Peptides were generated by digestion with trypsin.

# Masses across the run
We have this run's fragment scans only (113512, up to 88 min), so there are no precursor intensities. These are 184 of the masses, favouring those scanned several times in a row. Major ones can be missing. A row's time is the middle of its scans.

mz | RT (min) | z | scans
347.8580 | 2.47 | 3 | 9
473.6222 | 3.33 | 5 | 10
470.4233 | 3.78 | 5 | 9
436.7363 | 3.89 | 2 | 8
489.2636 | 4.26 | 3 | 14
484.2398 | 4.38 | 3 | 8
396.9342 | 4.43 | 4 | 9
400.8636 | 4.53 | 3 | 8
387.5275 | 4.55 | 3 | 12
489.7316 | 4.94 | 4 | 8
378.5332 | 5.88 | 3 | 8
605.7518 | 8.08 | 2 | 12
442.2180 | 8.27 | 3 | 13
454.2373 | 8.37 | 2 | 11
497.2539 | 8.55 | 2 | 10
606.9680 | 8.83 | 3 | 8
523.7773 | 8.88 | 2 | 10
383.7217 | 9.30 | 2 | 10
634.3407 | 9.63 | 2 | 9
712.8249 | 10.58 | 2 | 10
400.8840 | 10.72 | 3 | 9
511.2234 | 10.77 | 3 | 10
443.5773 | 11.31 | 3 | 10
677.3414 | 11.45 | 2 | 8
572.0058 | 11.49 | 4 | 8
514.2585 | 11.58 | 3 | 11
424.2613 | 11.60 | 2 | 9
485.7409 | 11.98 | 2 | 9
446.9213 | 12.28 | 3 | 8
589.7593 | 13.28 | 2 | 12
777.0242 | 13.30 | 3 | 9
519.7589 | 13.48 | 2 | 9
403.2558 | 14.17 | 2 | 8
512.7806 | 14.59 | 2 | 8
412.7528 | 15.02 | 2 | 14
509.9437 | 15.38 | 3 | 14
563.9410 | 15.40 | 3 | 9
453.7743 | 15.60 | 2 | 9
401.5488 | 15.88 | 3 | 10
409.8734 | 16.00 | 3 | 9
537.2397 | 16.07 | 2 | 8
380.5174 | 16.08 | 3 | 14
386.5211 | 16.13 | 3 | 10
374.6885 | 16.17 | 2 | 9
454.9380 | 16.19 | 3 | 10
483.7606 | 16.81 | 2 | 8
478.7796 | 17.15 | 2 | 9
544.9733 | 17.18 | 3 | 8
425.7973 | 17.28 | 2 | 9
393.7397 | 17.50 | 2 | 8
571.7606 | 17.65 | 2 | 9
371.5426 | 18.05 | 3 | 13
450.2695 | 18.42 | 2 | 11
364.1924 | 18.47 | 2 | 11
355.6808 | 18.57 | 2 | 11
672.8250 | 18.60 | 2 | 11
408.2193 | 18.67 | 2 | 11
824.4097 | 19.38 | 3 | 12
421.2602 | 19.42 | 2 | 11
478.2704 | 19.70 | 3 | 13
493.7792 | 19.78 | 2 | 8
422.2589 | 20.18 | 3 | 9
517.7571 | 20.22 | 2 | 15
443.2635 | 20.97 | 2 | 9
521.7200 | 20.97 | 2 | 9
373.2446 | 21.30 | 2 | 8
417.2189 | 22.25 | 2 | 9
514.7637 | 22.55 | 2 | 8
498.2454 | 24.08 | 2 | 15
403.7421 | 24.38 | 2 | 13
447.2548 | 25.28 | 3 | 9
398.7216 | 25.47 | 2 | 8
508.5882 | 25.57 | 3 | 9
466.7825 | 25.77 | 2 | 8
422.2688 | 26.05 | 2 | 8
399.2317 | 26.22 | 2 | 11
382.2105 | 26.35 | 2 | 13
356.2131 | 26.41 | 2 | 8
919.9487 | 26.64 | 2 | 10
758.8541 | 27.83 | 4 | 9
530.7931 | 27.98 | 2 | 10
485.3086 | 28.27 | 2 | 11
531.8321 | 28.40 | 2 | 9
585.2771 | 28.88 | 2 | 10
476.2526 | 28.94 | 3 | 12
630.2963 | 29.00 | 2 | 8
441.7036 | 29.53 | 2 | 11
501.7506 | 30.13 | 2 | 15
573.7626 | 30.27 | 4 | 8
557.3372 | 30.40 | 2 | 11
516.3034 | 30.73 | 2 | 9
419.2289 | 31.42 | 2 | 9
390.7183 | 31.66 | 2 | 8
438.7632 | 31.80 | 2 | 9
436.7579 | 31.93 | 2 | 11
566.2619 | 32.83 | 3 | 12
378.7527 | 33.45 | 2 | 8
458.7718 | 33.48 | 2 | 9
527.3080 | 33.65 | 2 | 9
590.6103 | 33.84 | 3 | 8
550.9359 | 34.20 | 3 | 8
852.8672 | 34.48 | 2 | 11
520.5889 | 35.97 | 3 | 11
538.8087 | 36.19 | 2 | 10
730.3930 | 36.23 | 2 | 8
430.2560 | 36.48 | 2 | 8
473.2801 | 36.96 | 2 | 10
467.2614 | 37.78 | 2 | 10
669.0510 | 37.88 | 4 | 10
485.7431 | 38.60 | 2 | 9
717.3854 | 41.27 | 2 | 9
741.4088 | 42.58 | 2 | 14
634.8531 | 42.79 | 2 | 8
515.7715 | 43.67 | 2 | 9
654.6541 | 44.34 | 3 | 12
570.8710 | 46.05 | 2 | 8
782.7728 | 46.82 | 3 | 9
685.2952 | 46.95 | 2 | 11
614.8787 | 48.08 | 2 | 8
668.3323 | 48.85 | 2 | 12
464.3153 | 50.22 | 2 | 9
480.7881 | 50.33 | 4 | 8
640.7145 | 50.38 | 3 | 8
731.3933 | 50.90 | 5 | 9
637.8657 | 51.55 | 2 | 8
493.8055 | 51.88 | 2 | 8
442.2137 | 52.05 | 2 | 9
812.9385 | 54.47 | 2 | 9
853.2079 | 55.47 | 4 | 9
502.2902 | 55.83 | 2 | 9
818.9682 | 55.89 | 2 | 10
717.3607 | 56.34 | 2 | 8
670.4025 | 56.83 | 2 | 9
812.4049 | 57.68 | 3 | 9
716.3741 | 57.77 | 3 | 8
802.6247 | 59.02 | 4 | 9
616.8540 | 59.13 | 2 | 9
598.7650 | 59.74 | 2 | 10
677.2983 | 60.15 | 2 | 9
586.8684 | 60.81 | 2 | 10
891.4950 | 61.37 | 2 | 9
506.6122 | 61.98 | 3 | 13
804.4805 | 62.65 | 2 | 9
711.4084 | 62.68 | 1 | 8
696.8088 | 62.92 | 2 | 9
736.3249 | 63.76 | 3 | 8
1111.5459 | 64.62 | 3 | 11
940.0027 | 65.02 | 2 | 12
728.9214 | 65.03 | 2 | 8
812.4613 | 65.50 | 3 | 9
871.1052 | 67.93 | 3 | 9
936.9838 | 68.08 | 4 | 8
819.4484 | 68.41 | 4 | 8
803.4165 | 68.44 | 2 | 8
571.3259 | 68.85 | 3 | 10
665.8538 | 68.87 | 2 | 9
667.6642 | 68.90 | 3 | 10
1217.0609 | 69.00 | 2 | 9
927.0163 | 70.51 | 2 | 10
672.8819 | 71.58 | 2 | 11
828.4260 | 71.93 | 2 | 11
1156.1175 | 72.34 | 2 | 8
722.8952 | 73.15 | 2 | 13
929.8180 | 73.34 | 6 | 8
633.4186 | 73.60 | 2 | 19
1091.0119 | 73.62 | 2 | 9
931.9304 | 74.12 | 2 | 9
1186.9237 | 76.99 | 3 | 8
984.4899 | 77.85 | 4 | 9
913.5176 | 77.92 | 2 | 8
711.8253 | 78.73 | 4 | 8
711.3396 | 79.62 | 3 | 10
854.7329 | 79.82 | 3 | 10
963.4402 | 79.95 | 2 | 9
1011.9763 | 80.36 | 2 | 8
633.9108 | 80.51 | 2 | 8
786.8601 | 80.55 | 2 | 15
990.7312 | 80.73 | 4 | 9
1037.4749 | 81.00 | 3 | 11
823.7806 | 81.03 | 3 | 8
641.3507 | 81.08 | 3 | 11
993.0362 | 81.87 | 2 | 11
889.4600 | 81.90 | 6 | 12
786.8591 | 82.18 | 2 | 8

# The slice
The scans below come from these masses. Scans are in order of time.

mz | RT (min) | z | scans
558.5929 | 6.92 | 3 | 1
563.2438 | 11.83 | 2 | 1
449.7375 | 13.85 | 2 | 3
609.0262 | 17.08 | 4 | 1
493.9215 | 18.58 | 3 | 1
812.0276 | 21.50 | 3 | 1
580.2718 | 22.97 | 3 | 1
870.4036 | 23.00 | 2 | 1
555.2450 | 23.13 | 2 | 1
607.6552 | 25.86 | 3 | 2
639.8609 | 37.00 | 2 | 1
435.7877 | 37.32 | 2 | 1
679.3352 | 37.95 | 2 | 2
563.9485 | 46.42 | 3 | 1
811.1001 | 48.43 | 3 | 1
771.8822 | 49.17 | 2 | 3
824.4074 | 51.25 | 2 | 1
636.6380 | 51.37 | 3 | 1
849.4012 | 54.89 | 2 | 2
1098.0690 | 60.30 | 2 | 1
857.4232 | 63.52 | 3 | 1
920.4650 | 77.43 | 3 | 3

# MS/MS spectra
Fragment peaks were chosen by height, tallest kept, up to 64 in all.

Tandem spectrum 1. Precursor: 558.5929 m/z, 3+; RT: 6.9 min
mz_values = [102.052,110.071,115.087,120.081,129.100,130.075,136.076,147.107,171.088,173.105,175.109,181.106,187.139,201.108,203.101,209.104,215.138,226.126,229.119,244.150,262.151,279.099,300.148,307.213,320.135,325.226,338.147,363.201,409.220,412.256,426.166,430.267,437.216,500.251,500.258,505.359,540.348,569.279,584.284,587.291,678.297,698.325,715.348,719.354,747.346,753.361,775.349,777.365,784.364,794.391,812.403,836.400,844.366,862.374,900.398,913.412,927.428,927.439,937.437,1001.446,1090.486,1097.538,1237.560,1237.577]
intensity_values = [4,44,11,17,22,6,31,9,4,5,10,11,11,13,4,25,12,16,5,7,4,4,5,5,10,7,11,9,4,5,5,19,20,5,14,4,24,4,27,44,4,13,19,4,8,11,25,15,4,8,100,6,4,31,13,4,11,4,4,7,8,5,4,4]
Peak identities: 110.071 -> Imm-H, 120.081 -> Imm-F, 136.076 -> Imm-Y, 209.104 -> b_2, 229.119 -> internal EV, 262.151 -> y_2, 279.099 -> internal YD, 320.135 -> b_3-H2O, 338.147 -> b_3, 363.201 -> y_3, 409.220 -> a_4, 426.166 -> internal FYD, 437.216 -> b_4, 500.258 -> y_4, 569.279 -> y_5-H2O, 584.284 -> b_5, 587.291 -> y_5, 698.325 -> y_6-NH3, 715.348 -> y_6, 719.354 -> a_6, 747.346 -> b_6, 794.391 -> y_7-H2O, 812.403 -> y_7, 844.366 -> b_7-H2O, 862.374 -> b_7, 927.428 -> y_8, 1090.486 -> y_9, 1237.560 -> y_10
ID: HAEVFYDPQSHTSR
Match probability: 0.99

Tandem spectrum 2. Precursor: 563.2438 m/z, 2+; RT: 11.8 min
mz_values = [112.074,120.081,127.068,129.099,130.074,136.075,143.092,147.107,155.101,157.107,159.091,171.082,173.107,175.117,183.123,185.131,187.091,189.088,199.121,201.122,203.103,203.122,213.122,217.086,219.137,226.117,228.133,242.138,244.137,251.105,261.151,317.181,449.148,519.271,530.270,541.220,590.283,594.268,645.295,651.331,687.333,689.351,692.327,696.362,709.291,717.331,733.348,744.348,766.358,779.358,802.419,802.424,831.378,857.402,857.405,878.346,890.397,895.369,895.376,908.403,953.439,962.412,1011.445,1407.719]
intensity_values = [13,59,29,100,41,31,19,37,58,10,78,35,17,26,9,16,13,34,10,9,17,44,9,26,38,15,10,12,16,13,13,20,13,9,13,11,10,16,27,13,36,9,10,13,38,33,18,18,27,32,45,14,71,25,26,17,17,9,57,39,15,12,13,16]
Peak identities: 157.107 -> y_1-H2O, 159.091 -> Imm-W, 175.117 -> y_1, 203.122 -> a_2, 530.270 -> y_5-CH4SO, 594.268 -> y_5, 645.295 -> y_6-CH4SO, 709.291 -> y_6, 831.378 -> y_7-CH4SO, 878.346 -> y_7-NH3, 895.369 -> y_7, 962.412 -> y_8-CH4SO
ID: VMWDM(ox)QSGR
Match probability: 0.80

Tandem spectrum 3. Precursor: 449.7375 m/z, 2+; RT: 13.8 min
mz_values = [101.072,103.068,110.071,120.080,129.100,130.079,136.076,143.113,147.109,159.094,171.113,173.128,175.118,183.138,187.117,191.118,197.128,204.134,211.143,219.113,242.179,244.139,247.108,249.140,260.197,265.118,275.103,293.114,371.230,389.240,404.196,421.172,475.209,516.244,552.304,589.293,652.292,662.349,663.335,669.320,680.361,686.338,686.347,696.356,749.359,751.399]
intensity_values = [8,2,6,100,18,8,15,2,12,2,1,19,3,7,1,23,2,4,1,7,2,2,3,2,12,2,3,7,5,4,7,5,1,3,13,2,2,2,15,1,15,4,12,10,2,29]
Peak identities: 101.072 -> Imm-Q, 120.080 -> Imm-F, 136.076 -> Imm-Y, 191.118 -> a_2, 219.113 -> b_2, 260.197 -> y_2, 265.118 -> internal YE-CO, 275.103 -> internal YE-H2O, 293.114 -> internal YE, 371.230 -> y_3-H2O, 389.240 -> y_3, 421.172 -> internal QYE, 552.304 -> y_4, 662.349 -> y_5-H2O, 663.335 -> y_5-NH3, 680.361 -> y_5, 751.399 -> y_6
ID: FAQYELK
Match probability: 0.99

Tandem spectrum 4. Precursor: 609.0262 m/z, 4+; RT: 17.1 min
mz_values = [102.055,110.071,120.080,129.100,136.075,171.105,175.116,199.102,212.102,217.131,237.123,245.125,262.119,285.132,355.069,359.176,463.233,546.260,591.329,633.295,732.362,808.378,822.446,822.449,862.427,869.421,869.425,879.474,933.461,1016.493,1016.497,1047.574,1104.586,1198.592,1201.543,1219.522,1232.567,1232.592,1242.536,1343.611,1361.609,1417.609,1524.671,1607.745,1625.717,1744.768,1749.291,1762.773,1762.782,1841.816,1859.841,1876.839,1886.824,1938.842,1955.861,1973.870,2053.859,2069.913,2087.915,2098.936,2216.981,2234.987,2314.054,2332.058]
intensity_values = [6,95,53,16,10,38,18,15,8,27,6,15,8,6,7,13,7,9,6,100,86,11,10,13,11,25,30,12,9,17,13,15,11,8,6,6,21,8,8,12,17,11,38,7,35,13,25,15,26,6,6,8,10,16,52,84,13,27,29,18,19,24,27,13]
Peak identities: 102.055 -> Imm-E, 110.071 -> Imm-H, 120.080 -> Imm-F, 136.075 -> Imm-Y, 175.116 -> y_1, 212.102 -> internal NP, 262.119 -> internal FN, 285.132 -> internal FH, 546.260 -> y_4, 633.295 -> y_5, 732.362 -> y_6, 808.378 -> b_7, 869.421 -> y_7, 1016.493 -> y_8, 1201.543 -> b_10, 1232.567 -> y_10, 1343.611 -> y_11-H2O, 1361.609 -> y_11, 1417.609 -> b_12, 1524.671 -> y_12, 1625.717 -> y_13, 1744.768 -> y_14-H2O, 1762.782 -> y_14, 1876.839 -> y_15, 1955.861 -> y_16-H2O, 1973.870 -> y_16, 2069.913 -> y_17-H2O, 2087.915 -> y_17, 2216.981 -> y_18-H2O, 2234.987 -> y_18, 2314.054 -> y_19-H2O, 2332.058 -> y_19
ID: TPFNPNHTYESEFHVSQNER
Match probability: 0.99

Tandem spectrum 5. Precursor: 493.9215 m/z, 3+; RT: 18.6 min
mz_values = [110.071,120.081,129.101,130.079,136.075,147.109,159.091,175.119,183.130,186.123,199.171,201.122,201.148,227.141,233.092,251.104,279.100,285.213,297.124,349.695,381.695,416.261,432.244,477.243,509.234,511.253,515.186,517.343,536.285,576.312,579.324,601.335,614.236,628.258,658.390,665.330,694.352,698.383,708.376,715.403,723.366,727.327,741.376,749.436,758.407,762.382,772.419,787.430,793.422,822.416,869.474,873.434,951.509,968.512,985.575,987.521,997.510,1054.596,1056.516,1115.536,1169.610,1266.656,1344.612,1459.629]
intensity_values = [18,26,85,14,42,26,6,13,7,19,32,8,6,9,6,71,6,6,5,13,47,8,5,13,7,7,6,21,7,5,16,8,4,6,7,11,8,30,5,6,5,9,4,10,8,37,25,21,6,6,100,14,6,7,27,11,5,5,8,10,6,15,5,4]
Peak identities: 120.081 -> Imm-F, 136.075 -> Imm-Y, 251.104 -> a_2, 279.100 -> b_2, 509.234 -> internal PPQAD, 601.335 -> y_11²⁺, 772.419 -> y_7, 869.474 -> y_8, 1054.596 -> y_10
ID: DYFGKPPQADLTK
Match probability: 0.90

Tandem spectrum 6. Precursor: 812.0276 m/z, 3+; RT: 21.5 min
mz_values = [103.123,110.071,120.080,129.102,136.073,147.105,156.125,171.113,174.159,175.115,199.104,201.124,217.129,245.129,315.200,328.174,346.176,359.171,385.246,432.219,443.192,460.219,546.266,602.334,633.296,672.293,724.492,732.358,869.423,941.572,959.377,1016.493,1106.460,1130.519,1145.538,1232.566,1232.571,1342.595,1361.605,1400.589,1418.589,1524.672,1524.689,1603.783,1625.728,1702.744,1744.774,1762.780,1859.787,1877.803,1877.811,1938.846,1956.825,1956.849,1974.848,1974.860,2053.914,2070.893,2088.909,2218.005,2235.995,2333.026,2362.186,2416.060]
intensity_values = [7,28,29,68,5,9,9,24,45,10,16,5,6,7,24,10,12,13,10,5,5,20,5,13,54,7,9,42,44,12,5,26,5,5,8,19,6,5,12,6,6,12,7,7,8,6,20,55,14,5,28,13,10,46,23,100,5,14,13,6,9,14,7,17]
Compared with scan 4, the neutral mass is about 0.99 Da heavier. Recurring here: scan 4's y_6, y_7, y_8, y_10, y_11, y_12, y_13 and y_14. Shifted by that mass: scan 4's b_12 to 1418.589, y_15 to 1877.803, y_16 to 1974.860, y_17 to 2088.909, y_19 to 2333.026.
Peak identities: 110.071 -> Imm-H, 120.080 -> Imm-F, 136.073 -> Imm-Y, 171.113 -> a_2, 245.129 -> internal PF, 346.176 -> b_3, 359.171 -> internal PFN, 443.192 -> b_4-NH3, 460.219 -> b_4, 546.266 -> y_4, 633.296 -> y_5, 672.293 -> b_6, 732.358 -> y_6, 869.423 -> y_7, 1016.493 -> y_8, 1145.538 -> y_9, 1232.566 -> y_10, 1361.605 -> y_11, 1400.589 -> b_12-H2O, 1418.589 -> b_12, 1524.672 -> y_12, 1625.728 -> y_13, 1744.774 -> y_14-H2O, 1762.780 -> y_14, 1859.787 -> y_15-H2O, 1877.803 -> y_15, 1956.849 -> y_16-H2O, 1974.860 -> y_16, 2070.893 -> y_17-H2O, 2088.909 -> y_17, 2333.026 -> y_19
ID: TPFNPN(deam)HTYESEFHVSQNER
Match probability: 0.95

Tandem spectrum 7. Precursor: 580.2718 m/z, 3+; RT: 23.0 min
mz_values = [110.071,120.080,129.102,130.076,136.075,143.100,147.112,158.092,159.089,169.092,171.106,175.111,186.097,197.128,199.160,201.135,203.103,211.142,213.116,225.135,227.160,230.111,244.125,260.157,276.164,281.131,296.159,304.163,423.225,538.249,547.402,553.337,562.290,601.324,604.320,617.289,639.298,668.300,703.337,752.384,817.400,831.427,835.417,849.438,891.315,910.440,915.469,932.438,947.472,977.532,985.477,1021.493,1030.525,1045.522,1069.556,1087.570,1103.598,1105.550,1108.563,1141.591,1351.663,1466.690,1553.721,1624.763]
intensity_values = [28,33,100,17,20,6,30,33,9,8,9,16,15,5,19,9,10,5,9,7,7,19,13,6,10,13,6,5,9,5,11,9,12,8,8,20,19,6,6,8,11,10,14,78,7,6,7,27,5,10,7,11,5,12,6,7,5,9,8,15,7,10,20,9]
Peak identities: 120.080 -> Imm-F, 129.102 -> y_1-H2O, 147.112 -> y_1, 158.092 -> a_2, 423.225 -> y_3, 538.249 -> y_4, 639.298 -> y_5, 703.337 -> internal PLTDFE, 752.384 -> y_6, 831.427 -> y_7-H2O, 849.438 -> y_7, 977.532 -> y_8, 1108.563 -> y_9, 1351.663 -> y_11, 1466.690 -> y_12, 1553.721 -> y_13, 1624.763 -> y_14
ID: NASDNEMKPLTDFEK
Match probability: 0.99

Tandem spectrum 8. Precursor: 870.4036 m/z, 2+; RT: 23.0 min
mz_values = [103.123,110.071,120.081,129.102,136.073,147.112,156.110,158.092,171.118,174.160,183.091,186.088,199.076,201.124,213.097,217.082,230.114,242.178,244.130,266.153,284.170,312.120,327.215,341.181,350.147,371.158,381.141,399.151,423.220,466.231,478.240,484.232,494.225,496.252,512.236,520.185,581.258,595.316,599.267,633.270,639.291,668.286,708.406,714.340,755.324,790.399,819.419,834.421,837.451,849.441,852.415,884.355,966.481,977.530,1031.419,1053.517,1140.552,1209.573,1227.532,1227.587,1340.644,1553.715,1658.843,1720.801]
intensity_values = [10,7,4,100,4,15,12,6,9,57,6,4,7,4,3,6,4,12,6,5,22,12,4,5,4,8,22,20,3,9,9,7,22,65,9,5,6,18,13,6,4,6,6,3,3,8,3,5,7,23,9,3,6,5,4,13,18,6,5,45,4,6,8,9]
Peak identities: 120.081 -> Imm-F, 129.102 -> y_1-H2O, 147.112 -> y_1, 158.092 -> a_2, 186.088 -> b_2, 423.220 -> y_3, 639.291 -> y_5, 849.441 -> y_7, 977.530 -> y_8, 1553.715 -> y_13
ID: NASDNEMKPLTDFEK at M+1
Match probability: 0.65

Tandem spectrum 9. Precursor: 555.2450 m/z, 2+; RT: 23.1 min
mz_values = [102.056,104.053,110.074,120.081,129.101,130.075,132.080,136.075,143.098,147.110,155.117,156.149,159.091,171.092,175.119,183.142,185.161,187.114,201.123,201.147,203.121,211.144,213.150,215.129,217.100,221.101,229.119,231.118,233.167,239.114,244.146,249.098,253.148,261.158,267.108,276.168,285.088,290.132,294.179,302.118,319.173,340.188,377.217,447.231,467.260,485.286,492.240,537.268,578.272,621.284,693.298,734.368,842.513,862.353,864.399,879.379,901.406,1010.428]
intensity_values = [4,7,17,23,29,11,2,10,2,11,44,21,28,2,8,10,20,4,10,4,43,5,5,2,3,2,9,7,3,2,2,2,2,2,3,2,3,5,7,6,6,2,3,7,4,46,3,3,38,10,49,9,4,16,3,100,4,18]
Peak identities: 104.053 -> Imm-M, 159.091 -> Imm-W, 175.119 -> y_1, 203.121 -> a_2, 231.118 -> b_2, 319.173 -> y_3, 447.231 -> y_4, 578.272 -> y_5, 693.298 -> y_6, 862.353 -> y_7-NH3, 879.379 -> y_7, 1010.428 -> y_8
ID: VMWDMQSGR
Match probability: 0.99

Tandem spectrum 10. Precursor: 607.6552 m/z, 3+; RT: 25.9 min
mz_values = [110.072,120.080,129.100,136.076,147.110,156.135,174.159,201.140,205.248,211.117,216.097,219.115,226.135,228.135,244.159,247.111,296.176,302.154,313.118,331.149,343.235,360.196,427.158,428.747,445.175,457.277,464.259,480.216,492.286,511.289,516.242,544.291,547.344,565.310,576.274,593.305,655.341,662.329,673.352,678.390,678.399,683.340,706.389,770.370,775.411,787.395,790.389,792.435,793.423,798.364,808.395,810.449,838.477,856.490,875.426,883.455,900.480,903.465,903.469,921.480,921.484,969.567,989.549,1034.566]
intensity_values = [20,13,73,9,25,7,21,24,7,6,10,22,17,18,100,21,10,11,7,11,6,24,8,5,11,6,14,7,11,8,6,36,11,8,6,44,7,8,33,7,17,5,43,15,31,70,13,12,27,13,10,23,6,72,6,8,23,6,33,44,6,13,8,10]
Peak identities: 110.072 -> Imm-H, 228.135 -> b_2, 343.235 -> y_3, 457.277 -> y_4, 464.259 -> b_4, 565.310 -> a_5, 576.274 -> b_5-NH3, 593.305 -> b_5, 655.341 -> y_6-H2O, 673.352 -> y_6, 678.390 -> a_6, 706.389 -> b_6, 770.370 -> y_7-NH3, 775.411 -> b_7-H2O, 787.395 -> y_7, 793.423 -> b_7, 883.455 -> y_8-NH3, 900.480 -> y_8, 903.469 -> b_8-H2O, 921.480 -> b_8, 1034.566 -> b_9
ID: LNVHELSQLNESNVPK
Match probability: 0.99

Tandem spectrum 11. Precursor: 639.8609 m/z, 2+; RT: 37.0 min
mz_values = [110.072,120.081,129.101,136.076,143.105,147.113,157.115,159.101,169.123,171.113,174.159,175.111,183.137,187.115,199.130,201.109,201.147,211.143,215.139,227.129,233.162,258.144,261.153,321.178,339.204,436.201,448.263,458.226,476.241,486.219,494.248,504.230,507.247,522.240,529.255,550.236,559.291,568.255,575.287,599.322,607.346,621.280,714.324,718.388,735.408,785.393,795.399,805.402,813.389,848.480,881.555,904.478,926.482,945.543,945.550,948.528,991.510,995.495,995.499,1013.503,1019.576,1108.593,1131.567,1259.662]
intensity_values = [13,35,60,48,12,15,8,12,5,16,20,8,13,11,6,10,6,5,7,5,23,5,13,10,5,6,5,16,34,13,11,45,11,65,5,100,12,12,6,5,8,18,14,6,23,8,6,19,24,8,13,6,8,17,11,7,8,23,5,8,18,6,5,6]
Peak identities: 129.101 -> y_1-H2O, 136.076 -> Imm-Y, 147.113 -> y_1, 171.113 -> b_2, 607.346 -> y_5, 718.388 -> y_6-NH3, 735.408 -> y_6, 848.480 -> y_7, 945.543 -> y_8, 1108.593 -> y_9
ID: VAYPIQLM(ox)VTK
Match probability: 0.90

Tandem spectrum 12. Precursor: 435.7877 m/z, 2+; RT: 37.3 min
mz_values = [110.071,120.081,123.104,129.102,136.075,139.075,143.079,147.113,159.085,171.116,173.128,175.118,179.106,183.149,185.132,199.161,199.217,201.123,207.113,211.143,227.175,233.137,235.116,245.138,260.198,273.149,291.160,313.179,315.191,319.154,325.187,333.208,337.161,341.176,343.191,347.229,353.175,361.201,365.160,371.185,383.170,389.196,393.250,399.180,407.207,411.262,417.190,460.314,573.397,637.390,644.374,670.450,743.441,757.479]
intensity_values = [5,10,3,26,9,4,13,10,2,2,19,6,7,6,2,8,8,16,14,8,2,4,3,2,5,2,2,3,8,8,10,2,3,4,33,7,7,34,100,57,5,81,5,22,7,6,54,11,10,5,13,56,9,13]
Peak identities: 129.102 -> y_1-H2O, 147.113 -> y_1, 173.128 -> a_2, 201.123 -> b_2, 260.198 -> y_2, 347.229 -> y_3, 393.250 -> b_4-H2O, 411.262 -> b_4, 460.314 -> y_4, 573.397 -> y_5, 670.450 -> y_6, 757.479 -> y_7
ID: ISPLLSIK
Match probability: 0.99

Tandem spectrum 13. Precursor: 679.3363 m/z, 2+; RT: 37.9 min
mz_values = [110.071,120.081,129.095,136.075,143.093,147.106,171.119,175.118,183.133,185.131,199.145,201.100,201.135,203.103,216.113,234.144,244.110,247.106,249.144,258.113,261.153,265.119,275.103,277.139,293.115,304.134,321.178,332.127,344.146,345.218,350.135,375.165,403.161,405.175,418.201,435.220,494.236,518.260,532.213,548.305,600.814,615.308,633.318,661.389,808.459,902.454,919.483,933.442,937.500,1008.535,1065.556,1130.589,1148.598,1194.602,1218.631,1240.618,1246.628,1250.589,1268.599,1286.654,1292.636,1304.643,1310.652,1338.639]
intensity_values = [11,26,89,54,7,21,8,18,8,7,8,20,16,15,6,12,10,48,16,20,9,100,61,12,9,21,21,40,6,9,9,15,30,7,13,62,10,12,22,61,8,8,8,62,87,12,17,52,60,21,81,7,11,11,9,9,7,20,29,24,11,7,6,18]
Peak identities: 120.081 -> Imm-F, 136.075 -> Imm-Y, 234.144 -> y_2, 265.119 -> a_2, 275.103 -> b_2-H2O, 293.115 -> b_2, 321.178 -> y_3, 332.127 -> b_3-H2O, 350.135 -> b_3, 403.161 -> b_4-H2O, 405.175 -> internal GAEF, 435.220 -> y_4, 548.305 -> y_5, 661.389 -> y_6, 808.459 -> y_7, 919.483 -> y_8-H2O, 937.500 -> y_8, 1008.535 -> y_9, 1065.556 -> y_10
ID: EYGAEFLINSSK
Match probability: 0.99

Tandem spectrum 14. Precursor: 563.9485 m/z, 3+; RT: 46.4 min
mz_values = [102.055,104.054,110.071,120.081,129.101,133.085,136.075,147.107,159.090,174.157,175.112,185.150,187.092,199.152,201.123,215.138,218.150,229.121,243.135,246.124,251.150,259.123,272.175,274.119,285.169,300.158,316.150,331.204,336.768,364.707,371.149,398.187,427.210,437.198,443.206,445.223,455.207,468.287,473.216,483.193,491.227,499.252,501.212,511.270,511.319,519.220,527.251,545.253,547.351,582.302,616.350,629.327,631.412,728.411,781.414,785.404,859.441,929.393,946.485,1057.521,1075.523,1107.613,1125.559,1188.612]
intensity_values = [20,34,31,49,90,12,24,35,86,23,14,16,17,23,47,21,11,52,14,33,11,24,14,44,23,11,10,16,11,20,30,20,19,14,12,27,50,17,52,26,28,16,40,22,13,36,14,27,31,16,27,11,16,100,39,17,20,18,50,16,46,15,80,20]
Peak identities: 102.055 -> Imm-E, 104.054 -> Imm-M, 110.071 -> Imm-H, 129.101 -> y_1-H2O, 136.075 -> Imm-Y, 159.090 -> Imm-W, 201.123 -> a_2, 218.150 -> y_2, 229.121 -> b_2, 316.150 -> b_3, 364.707 -> y_6²⁺, 468.287 -> y_4, 511.270 -> internal PYHI, 582.302 -> internal PYHIA, 728.411 -> y_6, 859.441 -> y_7, 946.485 -> y_8, 1057.521 -> y_9-H2O, 1075.523 -> y_9, 1188.612 -> y_10
ID: LDSWIESMPYHIAK
Match probability: 0.99

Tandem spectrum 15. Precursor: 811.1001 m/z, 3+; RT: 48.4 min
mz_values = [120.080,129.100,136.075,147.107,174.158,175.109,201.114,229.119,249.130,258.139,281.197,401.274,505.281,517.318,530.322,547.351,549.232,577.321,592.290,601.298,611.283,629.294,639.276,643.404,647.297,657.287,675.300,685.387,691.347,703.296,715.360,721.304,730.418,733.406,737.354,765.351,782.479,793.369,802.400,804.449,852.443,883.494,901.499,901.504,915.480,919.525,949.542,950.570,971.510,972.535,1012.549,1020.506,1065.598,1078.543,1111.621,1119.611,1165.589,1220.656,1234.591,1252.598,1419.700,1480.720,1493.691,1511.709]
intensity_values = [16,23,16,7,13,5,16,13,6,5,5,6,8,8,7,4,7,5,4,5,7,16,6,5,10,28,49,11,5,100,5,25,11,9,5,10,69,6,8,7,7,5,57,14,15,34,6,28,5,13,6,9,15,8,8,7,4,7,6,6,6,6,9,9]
Peak identities: 136.075 -> Imm-Y, 715.360 -> b_6, 782.479 -> y_7, 802.400 -> b_7, 915.480 -> b_8, 950.570 -> y_9, 1065.598 -> y_10, 1078.543 -> b_9, 1234.591 -> b_11-H2O, 1252.598 -> b_11, 1480.720 -> b_13
ID: KESLQESLYSSIDPAPPLSLQK at M+1
Match probability: 0.90

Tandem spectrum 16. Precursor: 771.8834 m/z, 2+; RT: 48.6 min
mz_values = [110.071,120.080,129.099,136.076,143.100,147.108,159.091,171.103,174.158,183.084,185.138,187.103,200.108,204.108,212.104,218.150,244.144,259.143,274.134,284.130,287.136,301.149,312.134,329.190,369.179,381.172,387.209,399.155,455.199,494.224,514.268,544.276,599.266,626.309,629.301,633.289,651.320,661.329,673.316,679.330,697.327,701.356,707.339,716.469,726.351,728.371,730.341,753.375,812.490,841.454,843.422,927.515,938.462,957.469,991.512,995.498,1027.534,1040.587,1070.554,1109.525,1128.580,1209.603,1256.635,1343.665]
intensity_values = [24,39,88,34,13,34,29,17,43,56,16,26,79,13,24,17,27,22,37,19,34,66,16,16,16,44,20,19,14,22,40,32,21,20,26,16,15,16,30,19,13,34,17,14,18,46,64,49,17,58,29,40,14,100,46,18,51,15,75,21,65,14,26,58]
Peak identities: 136.076 -> Imm-Y, 159.091 -> Imm-W, 218.150 -> y_2, 259.143 -> a_3, 287.136 -> b_3, 455.199 -> b_4-H2O, 544.276 -> y_4, 673.316 -> y_5, 730.341 -> y_6, 843.422 -> y_7, 957.469 -> y_8, 1070.554 -> y_9, 1256.635 -> y_10, 1343.665 -> y_11
ID: AQSWINLGEYYAK
Match probability: 0.99
Further peaks fit a co-eluting peptide: EDAVTWLVDGQPGR (2+, m/z 771.88): 629.301 -> y_6, 728.371 -> y_7, 841.454 -> y_8, 1027.534 -> y_9, 1128.580 -> y_10

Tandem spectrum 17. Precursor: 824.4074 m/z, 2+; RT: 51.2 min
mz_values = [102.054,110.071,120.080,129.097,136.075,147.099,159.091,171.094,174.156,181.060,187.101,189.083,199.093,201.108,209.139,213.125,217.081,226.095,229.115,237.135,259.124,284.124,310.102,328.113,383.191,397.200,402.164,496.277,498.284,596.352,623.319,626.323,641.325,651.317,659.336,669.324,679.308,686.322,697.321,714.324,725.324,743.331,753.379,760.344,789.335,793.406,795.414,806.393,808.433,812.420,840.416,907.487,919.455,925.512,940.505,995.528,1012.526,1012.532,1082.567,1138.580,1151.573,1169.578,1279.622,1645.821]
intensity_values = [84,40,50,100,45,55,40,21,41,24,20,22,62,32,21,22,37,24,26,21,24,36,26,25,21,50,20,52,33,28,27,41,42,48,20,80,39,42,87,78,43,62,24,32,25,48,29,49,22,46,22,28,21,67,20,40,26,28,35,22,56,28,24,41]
Peak identities: none
ID: none found

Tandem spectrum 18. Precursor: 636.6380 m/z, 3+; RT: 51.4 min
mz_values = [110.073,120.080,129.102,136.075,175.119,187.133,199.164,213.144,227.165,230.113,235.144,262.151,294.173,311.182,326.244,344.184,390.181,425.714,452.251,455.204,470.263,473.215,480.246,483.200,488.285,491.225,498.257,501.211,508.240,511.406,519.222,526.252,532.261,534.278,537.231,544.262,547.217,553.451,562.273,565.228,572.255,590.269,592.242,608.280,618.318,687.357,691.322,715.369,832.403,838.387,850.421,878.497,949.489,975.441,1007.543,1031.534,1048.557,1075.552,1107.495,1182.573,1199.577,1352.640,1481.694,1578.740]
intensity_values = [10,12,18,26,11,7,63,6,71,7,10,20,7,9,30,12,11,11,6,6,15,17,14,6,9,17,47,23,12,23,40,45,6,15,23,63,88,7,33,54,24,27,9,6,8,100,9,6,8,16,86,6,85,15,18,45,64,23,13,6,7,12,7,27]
Peak identities: 110.073 -> Imm-H, 120.080 -> Imm-F, 136.075 -> Imm-Y, 175.119 -> y_1, 262.151 -> y_2, 691.322 -> y_5, 838.387 -> y_6, 975.441 -> y_7, 1199.577 -> b_10-NH3, 1352.640 -> y_10, 1481.694 -> y_11, 1578.740 -> y_12
ID: QSIPEYLTHFQWDSR at M+1
Match probability: 0.50
Alternative assignments: Q(deam)SIPEYLTHFQWDSR, 0.25
Either deamidation, or the instrument picked a heavier isotope.

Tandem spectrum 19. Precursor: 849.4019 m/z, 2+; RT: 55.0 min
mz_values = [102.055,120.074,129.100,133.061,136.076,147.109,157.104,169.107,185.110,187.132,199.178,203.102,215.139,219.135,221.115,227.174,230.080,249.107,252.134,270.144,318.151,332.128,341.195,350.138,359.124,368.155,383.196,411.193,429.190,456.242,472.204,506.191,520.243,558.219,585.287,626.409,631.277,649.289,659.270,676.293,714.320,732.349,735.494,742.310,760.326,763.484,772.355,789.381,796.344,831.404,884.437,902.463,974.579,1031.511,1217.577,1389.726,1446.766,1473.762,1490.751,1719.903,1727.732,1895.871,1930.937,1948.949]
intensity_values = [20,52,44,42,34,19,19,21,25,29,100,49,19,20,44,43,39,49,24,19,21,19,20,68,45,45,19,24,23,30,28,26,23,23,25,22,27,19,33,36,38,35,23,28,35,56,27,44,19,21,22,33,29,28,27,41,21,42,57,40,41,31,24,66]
Peak identities: 102.055 -> y_1-H2O, 199.178 -> a_2, 203.102 -> y_2-H2O, 221.115 -> y_2, 227.174 -> b_2, 318.151 -> internal GLM(ox), 350.138 -> y_3-H2O, 368.155 -> y_3, 456.242 -> b_4, 472.204 -> internal INDE, 506.191 -> internal NDEF, 520.243 -> y_5-H2O, 585.287 -> b_5, 649.289 -> y_6-H2O, 732.349 -> b_6, 772.355 -> b_7-NH3, 789.381 -> b_7, 796.344 -> y_7, 884.437 -> b_8-H2O, 902.463 -> b_8, 1031.511 -> b_9, 1217.577 -> b_11
ID: IINDEFGIEEGLM(ox)TT
Match probability: 0.99

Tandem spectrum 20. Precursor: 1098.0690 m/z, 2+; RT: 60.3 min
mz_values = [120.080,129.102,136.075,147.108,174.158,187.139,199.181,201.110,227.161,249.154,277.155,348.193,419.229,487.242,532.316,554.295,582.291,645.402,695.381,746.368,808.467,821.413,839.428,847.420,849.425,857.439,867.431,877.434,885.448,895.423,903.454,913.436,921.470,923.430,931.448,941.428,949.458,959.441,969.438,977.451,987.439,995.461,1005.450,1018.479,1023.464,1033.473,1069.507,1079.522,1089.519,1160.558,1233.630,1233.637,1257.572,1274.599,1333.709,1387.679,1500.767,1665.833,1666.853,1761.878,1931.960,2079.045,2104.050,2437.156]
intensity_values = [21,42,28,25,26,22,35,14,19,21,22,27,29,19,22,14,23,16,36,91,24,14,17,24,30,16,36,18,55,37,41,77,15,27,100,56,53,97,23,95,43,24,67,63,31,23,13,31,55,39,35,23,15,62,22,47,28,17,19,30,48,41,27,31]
Peak identities: 129.102 -> y_1-H2O, 136.075 -> Imm-Y, 277.155 -> b_2, 348.193 -> b_3, 419.229 -> b_4, 554.295 -> a_5, 582.291 -> b_5, 695.381 -> b_6, 746.368 -> y_7, 808.467 -> b_7, 847.420 -> y_8, 1018.479 -> y_10, 1089.519 -> y_11, 1160.558 -> y_12, 1257.572 -> y_13-NH3, 1274.599 -> y_13, 1387.679 -> y_14, 1500.767 -> y_15, 1931.960 -> b_19-H2O
ID: YLAAYLLLNAAGNTPSSDNVK
Match probability: 0.99

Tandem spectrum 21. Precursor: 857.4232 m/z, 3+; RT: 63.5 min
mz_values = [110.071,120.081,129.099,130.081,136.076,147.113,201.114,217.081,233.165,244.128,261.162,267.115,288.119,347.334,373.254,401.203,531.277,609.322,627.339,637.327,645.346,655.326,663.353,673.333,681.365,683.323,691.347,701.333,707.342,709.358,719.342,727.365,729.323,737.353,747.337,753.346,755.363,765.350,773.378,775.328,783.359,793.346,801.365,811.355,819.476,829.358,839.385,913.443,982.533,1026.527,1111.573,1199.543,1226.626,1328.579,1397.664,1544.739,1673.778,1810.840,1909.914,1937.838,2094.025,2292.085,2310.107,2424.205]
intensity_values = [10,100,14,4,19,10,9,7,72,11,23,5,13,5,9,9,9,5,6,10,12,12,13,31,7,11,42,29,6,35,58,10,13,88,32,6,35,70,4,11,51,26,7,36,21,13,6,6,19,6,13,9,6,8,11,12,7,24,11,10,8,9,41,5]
Peak identities: 110.071 -> Imm-H, 120.081 -> Imm-F, 136.076 -> Imm-Y, 147.113 -> y_1, 233.165 -> a_2, 261.162 -> b_2, 288.119 -> internal SEA, 401.203 -> internal LSEA, 819.476 -> y_7, 982.533 -> y_8, 1026.527 -> b_9, 1111.573 -> y_9, 1226.626 -> y_10, 1397.664 -> y_12, 1544.739 -> y_13, 1673.778 -> y_14, 1810.840 -> y_15, 1909.914 -> y_16, 2094.025 -> y_18, 2292.085 -> y_20-H2O, 2310.107 -> y_20
ID: FLSEAIVHEFGNDEYFNNALLK
Match probability: 0.99

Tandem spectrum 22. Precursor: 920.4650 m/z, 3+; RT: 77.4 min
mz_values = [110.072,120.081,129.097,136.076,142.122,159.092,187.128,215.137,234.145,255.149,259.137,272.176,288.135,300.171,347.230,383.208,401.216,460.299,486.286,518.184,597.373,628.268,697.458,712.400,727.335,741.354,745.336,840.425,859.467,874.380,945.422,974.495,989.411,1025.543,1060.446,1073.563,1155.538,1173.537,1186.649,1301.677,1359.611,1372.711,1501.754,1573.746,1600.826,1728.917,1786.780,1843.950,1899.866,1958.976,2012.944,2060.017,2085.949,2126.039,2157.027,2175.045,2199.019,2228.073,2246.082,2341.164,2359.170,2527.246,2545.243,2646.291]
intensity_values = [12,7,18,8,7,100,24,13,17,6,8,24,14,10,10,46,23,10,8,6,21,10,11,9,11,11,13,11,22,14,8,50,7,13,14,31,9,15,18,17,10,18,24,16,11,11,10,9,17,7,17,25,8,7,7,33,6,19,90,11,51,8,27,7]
Peak identities: 110.072 -> Imm-H, 120.081 -> Imm-F, 159.092 -> Imm-W, 215.137 -> b_2, 234.145 -> y_2, 272.176 -> internal WL-CO, 288.135 -> internal TW, 300.171 -> internal WL, 347.230 -> y_3, 383.208 -> b_3-H2O, 401.216 -> b_3, 597.373 -> y_5, 712.400 -> y_6, 859.467 -> y_7, 974.495 -> y_8, 1073.563 -> y_9, 1186.649 -> y_10, 1301.677 -> y_11, 1372.711 -> y_12, 1501.754 -> y_13, 1573.746 -> b_14, 1600.826 -> y_14, 1728.917 -> y_15, 1843.950 -> y_16, 1958.976 -> y_17, 2060.017 -> y_18, 2157.027 -> y_19-H2O, 2175.045 -> y_19, 2228.073 -> y_20-H2O, 2246.082 -> y_20, 2341.164 -> y_21-H2O, 2359.170 -> y_21, 2527.246 -> y_22-H2O, 2545.243 -> y_22, 2646.291 -> y_23
ID: LTWLADTDDKVEADLVDFDHLISK
Match probability: 0.99

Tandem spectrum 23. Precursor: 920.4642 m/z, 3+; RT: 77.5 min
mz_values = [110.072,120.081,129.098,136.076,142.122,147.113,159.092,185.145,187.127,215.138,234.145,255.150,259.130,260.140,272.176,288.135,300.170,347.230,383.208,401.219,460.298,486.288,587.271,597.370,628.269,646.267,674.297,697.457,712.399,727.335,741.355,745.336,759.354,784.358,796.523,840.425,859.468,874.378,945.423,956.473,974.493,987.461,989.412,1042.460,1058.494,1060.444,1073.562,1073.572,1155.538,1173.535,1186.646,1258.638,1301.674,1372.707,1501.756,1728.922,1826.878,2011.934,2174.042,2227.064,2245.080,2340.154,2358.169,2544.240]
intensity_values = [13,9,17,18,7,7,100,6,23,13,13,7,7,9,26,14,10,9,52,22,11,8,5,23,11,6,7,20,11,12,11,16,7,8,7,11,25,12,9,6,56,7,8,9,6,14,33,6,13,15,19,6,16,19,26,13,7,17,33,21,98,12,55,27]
Same precursor as scan 22 and at about the same time. Shared peaks include scan 22's y_7, y_8, y_9, y_10, y_11, y_12, y_13 and y_15.
Peak identities: 110.072 -> Imm-H, 120.081 -> Imm-F, 147.113 -> y_1, 159.092 -> Imm-W, 215.138 -> b_2, 234.145 -> y_2, 260.140 -> internal TW-CO, 272.176 -> internal WL-CO, 288.135 -> internal TW, 300.170 -> internal WL, 347.230 -> y_3, 383.208 -> b_3-H2O, 401.219 -> b_3, 597.370 -> y_5, 712.399 -> y_6, 859.468 -> y_7, 974.493 -> y_8, 1073.562 -> y_9, 1186.646 -> y_10, 1258.638 -> b_11, 1301.674 -> y_11, 1372.707 -> y_12, 1501.756 -> y_13, 1728.922 -> y_15
ID: LTWLADTDDKVEADLVDFDHLISK
Match probability: 0.99

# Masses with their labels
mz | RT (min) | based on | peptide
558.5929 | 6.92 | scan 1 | HAEVFYDPQSHTSR
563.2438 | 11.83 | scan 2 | VMWDM(ox)QSGR (uncertain)
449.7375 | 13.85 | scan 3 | FAQYELK
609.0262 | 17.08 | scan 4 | TPFNPNHTYESEFHVSQNER
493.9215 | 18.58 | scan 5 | DYFGKPPQADLTK
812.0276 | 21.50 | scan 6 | TPFNPN(deam)HTYESEFHVSQNER
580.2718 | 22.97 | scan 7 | NASDNEMKPLTDFEK
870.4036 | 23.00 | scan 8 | NASDNEMKPLTDFEK at M+1 (uncertain)
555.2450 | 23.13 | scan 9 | VMWDMQSGR
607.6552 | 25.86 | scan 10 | LNVHELSQLNESNVPK
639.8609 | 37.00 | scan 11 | VAYPIQLM(ox)VTK
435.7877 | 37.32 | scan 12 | ISPLLSIK
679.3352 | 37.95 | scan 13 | EYGAEFLINSSK
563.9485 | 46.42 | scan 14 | LDSWIESMPYHIAK
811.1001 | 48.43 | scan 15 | KESLQESLYSSIDPAPPLSLQK at M+1
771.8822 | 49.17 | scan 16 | AQSWINLGEYYAK
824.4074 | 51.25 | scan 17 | unknown
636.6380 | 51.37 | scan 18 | QSIPEYLTHFQWDSR at M+1 (only a guess)
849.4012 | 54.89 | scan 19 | IINDEFGIEEGLM(ox)TT
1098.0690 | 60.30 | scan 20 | YLAAYLLLNAAGNTPSSDNVK
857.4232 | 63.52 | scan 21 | FLSEAIVHEFGNDEYFNNALLK
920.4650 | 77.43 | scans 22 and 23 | LTWLADTDDKVEADLVDFDHLISK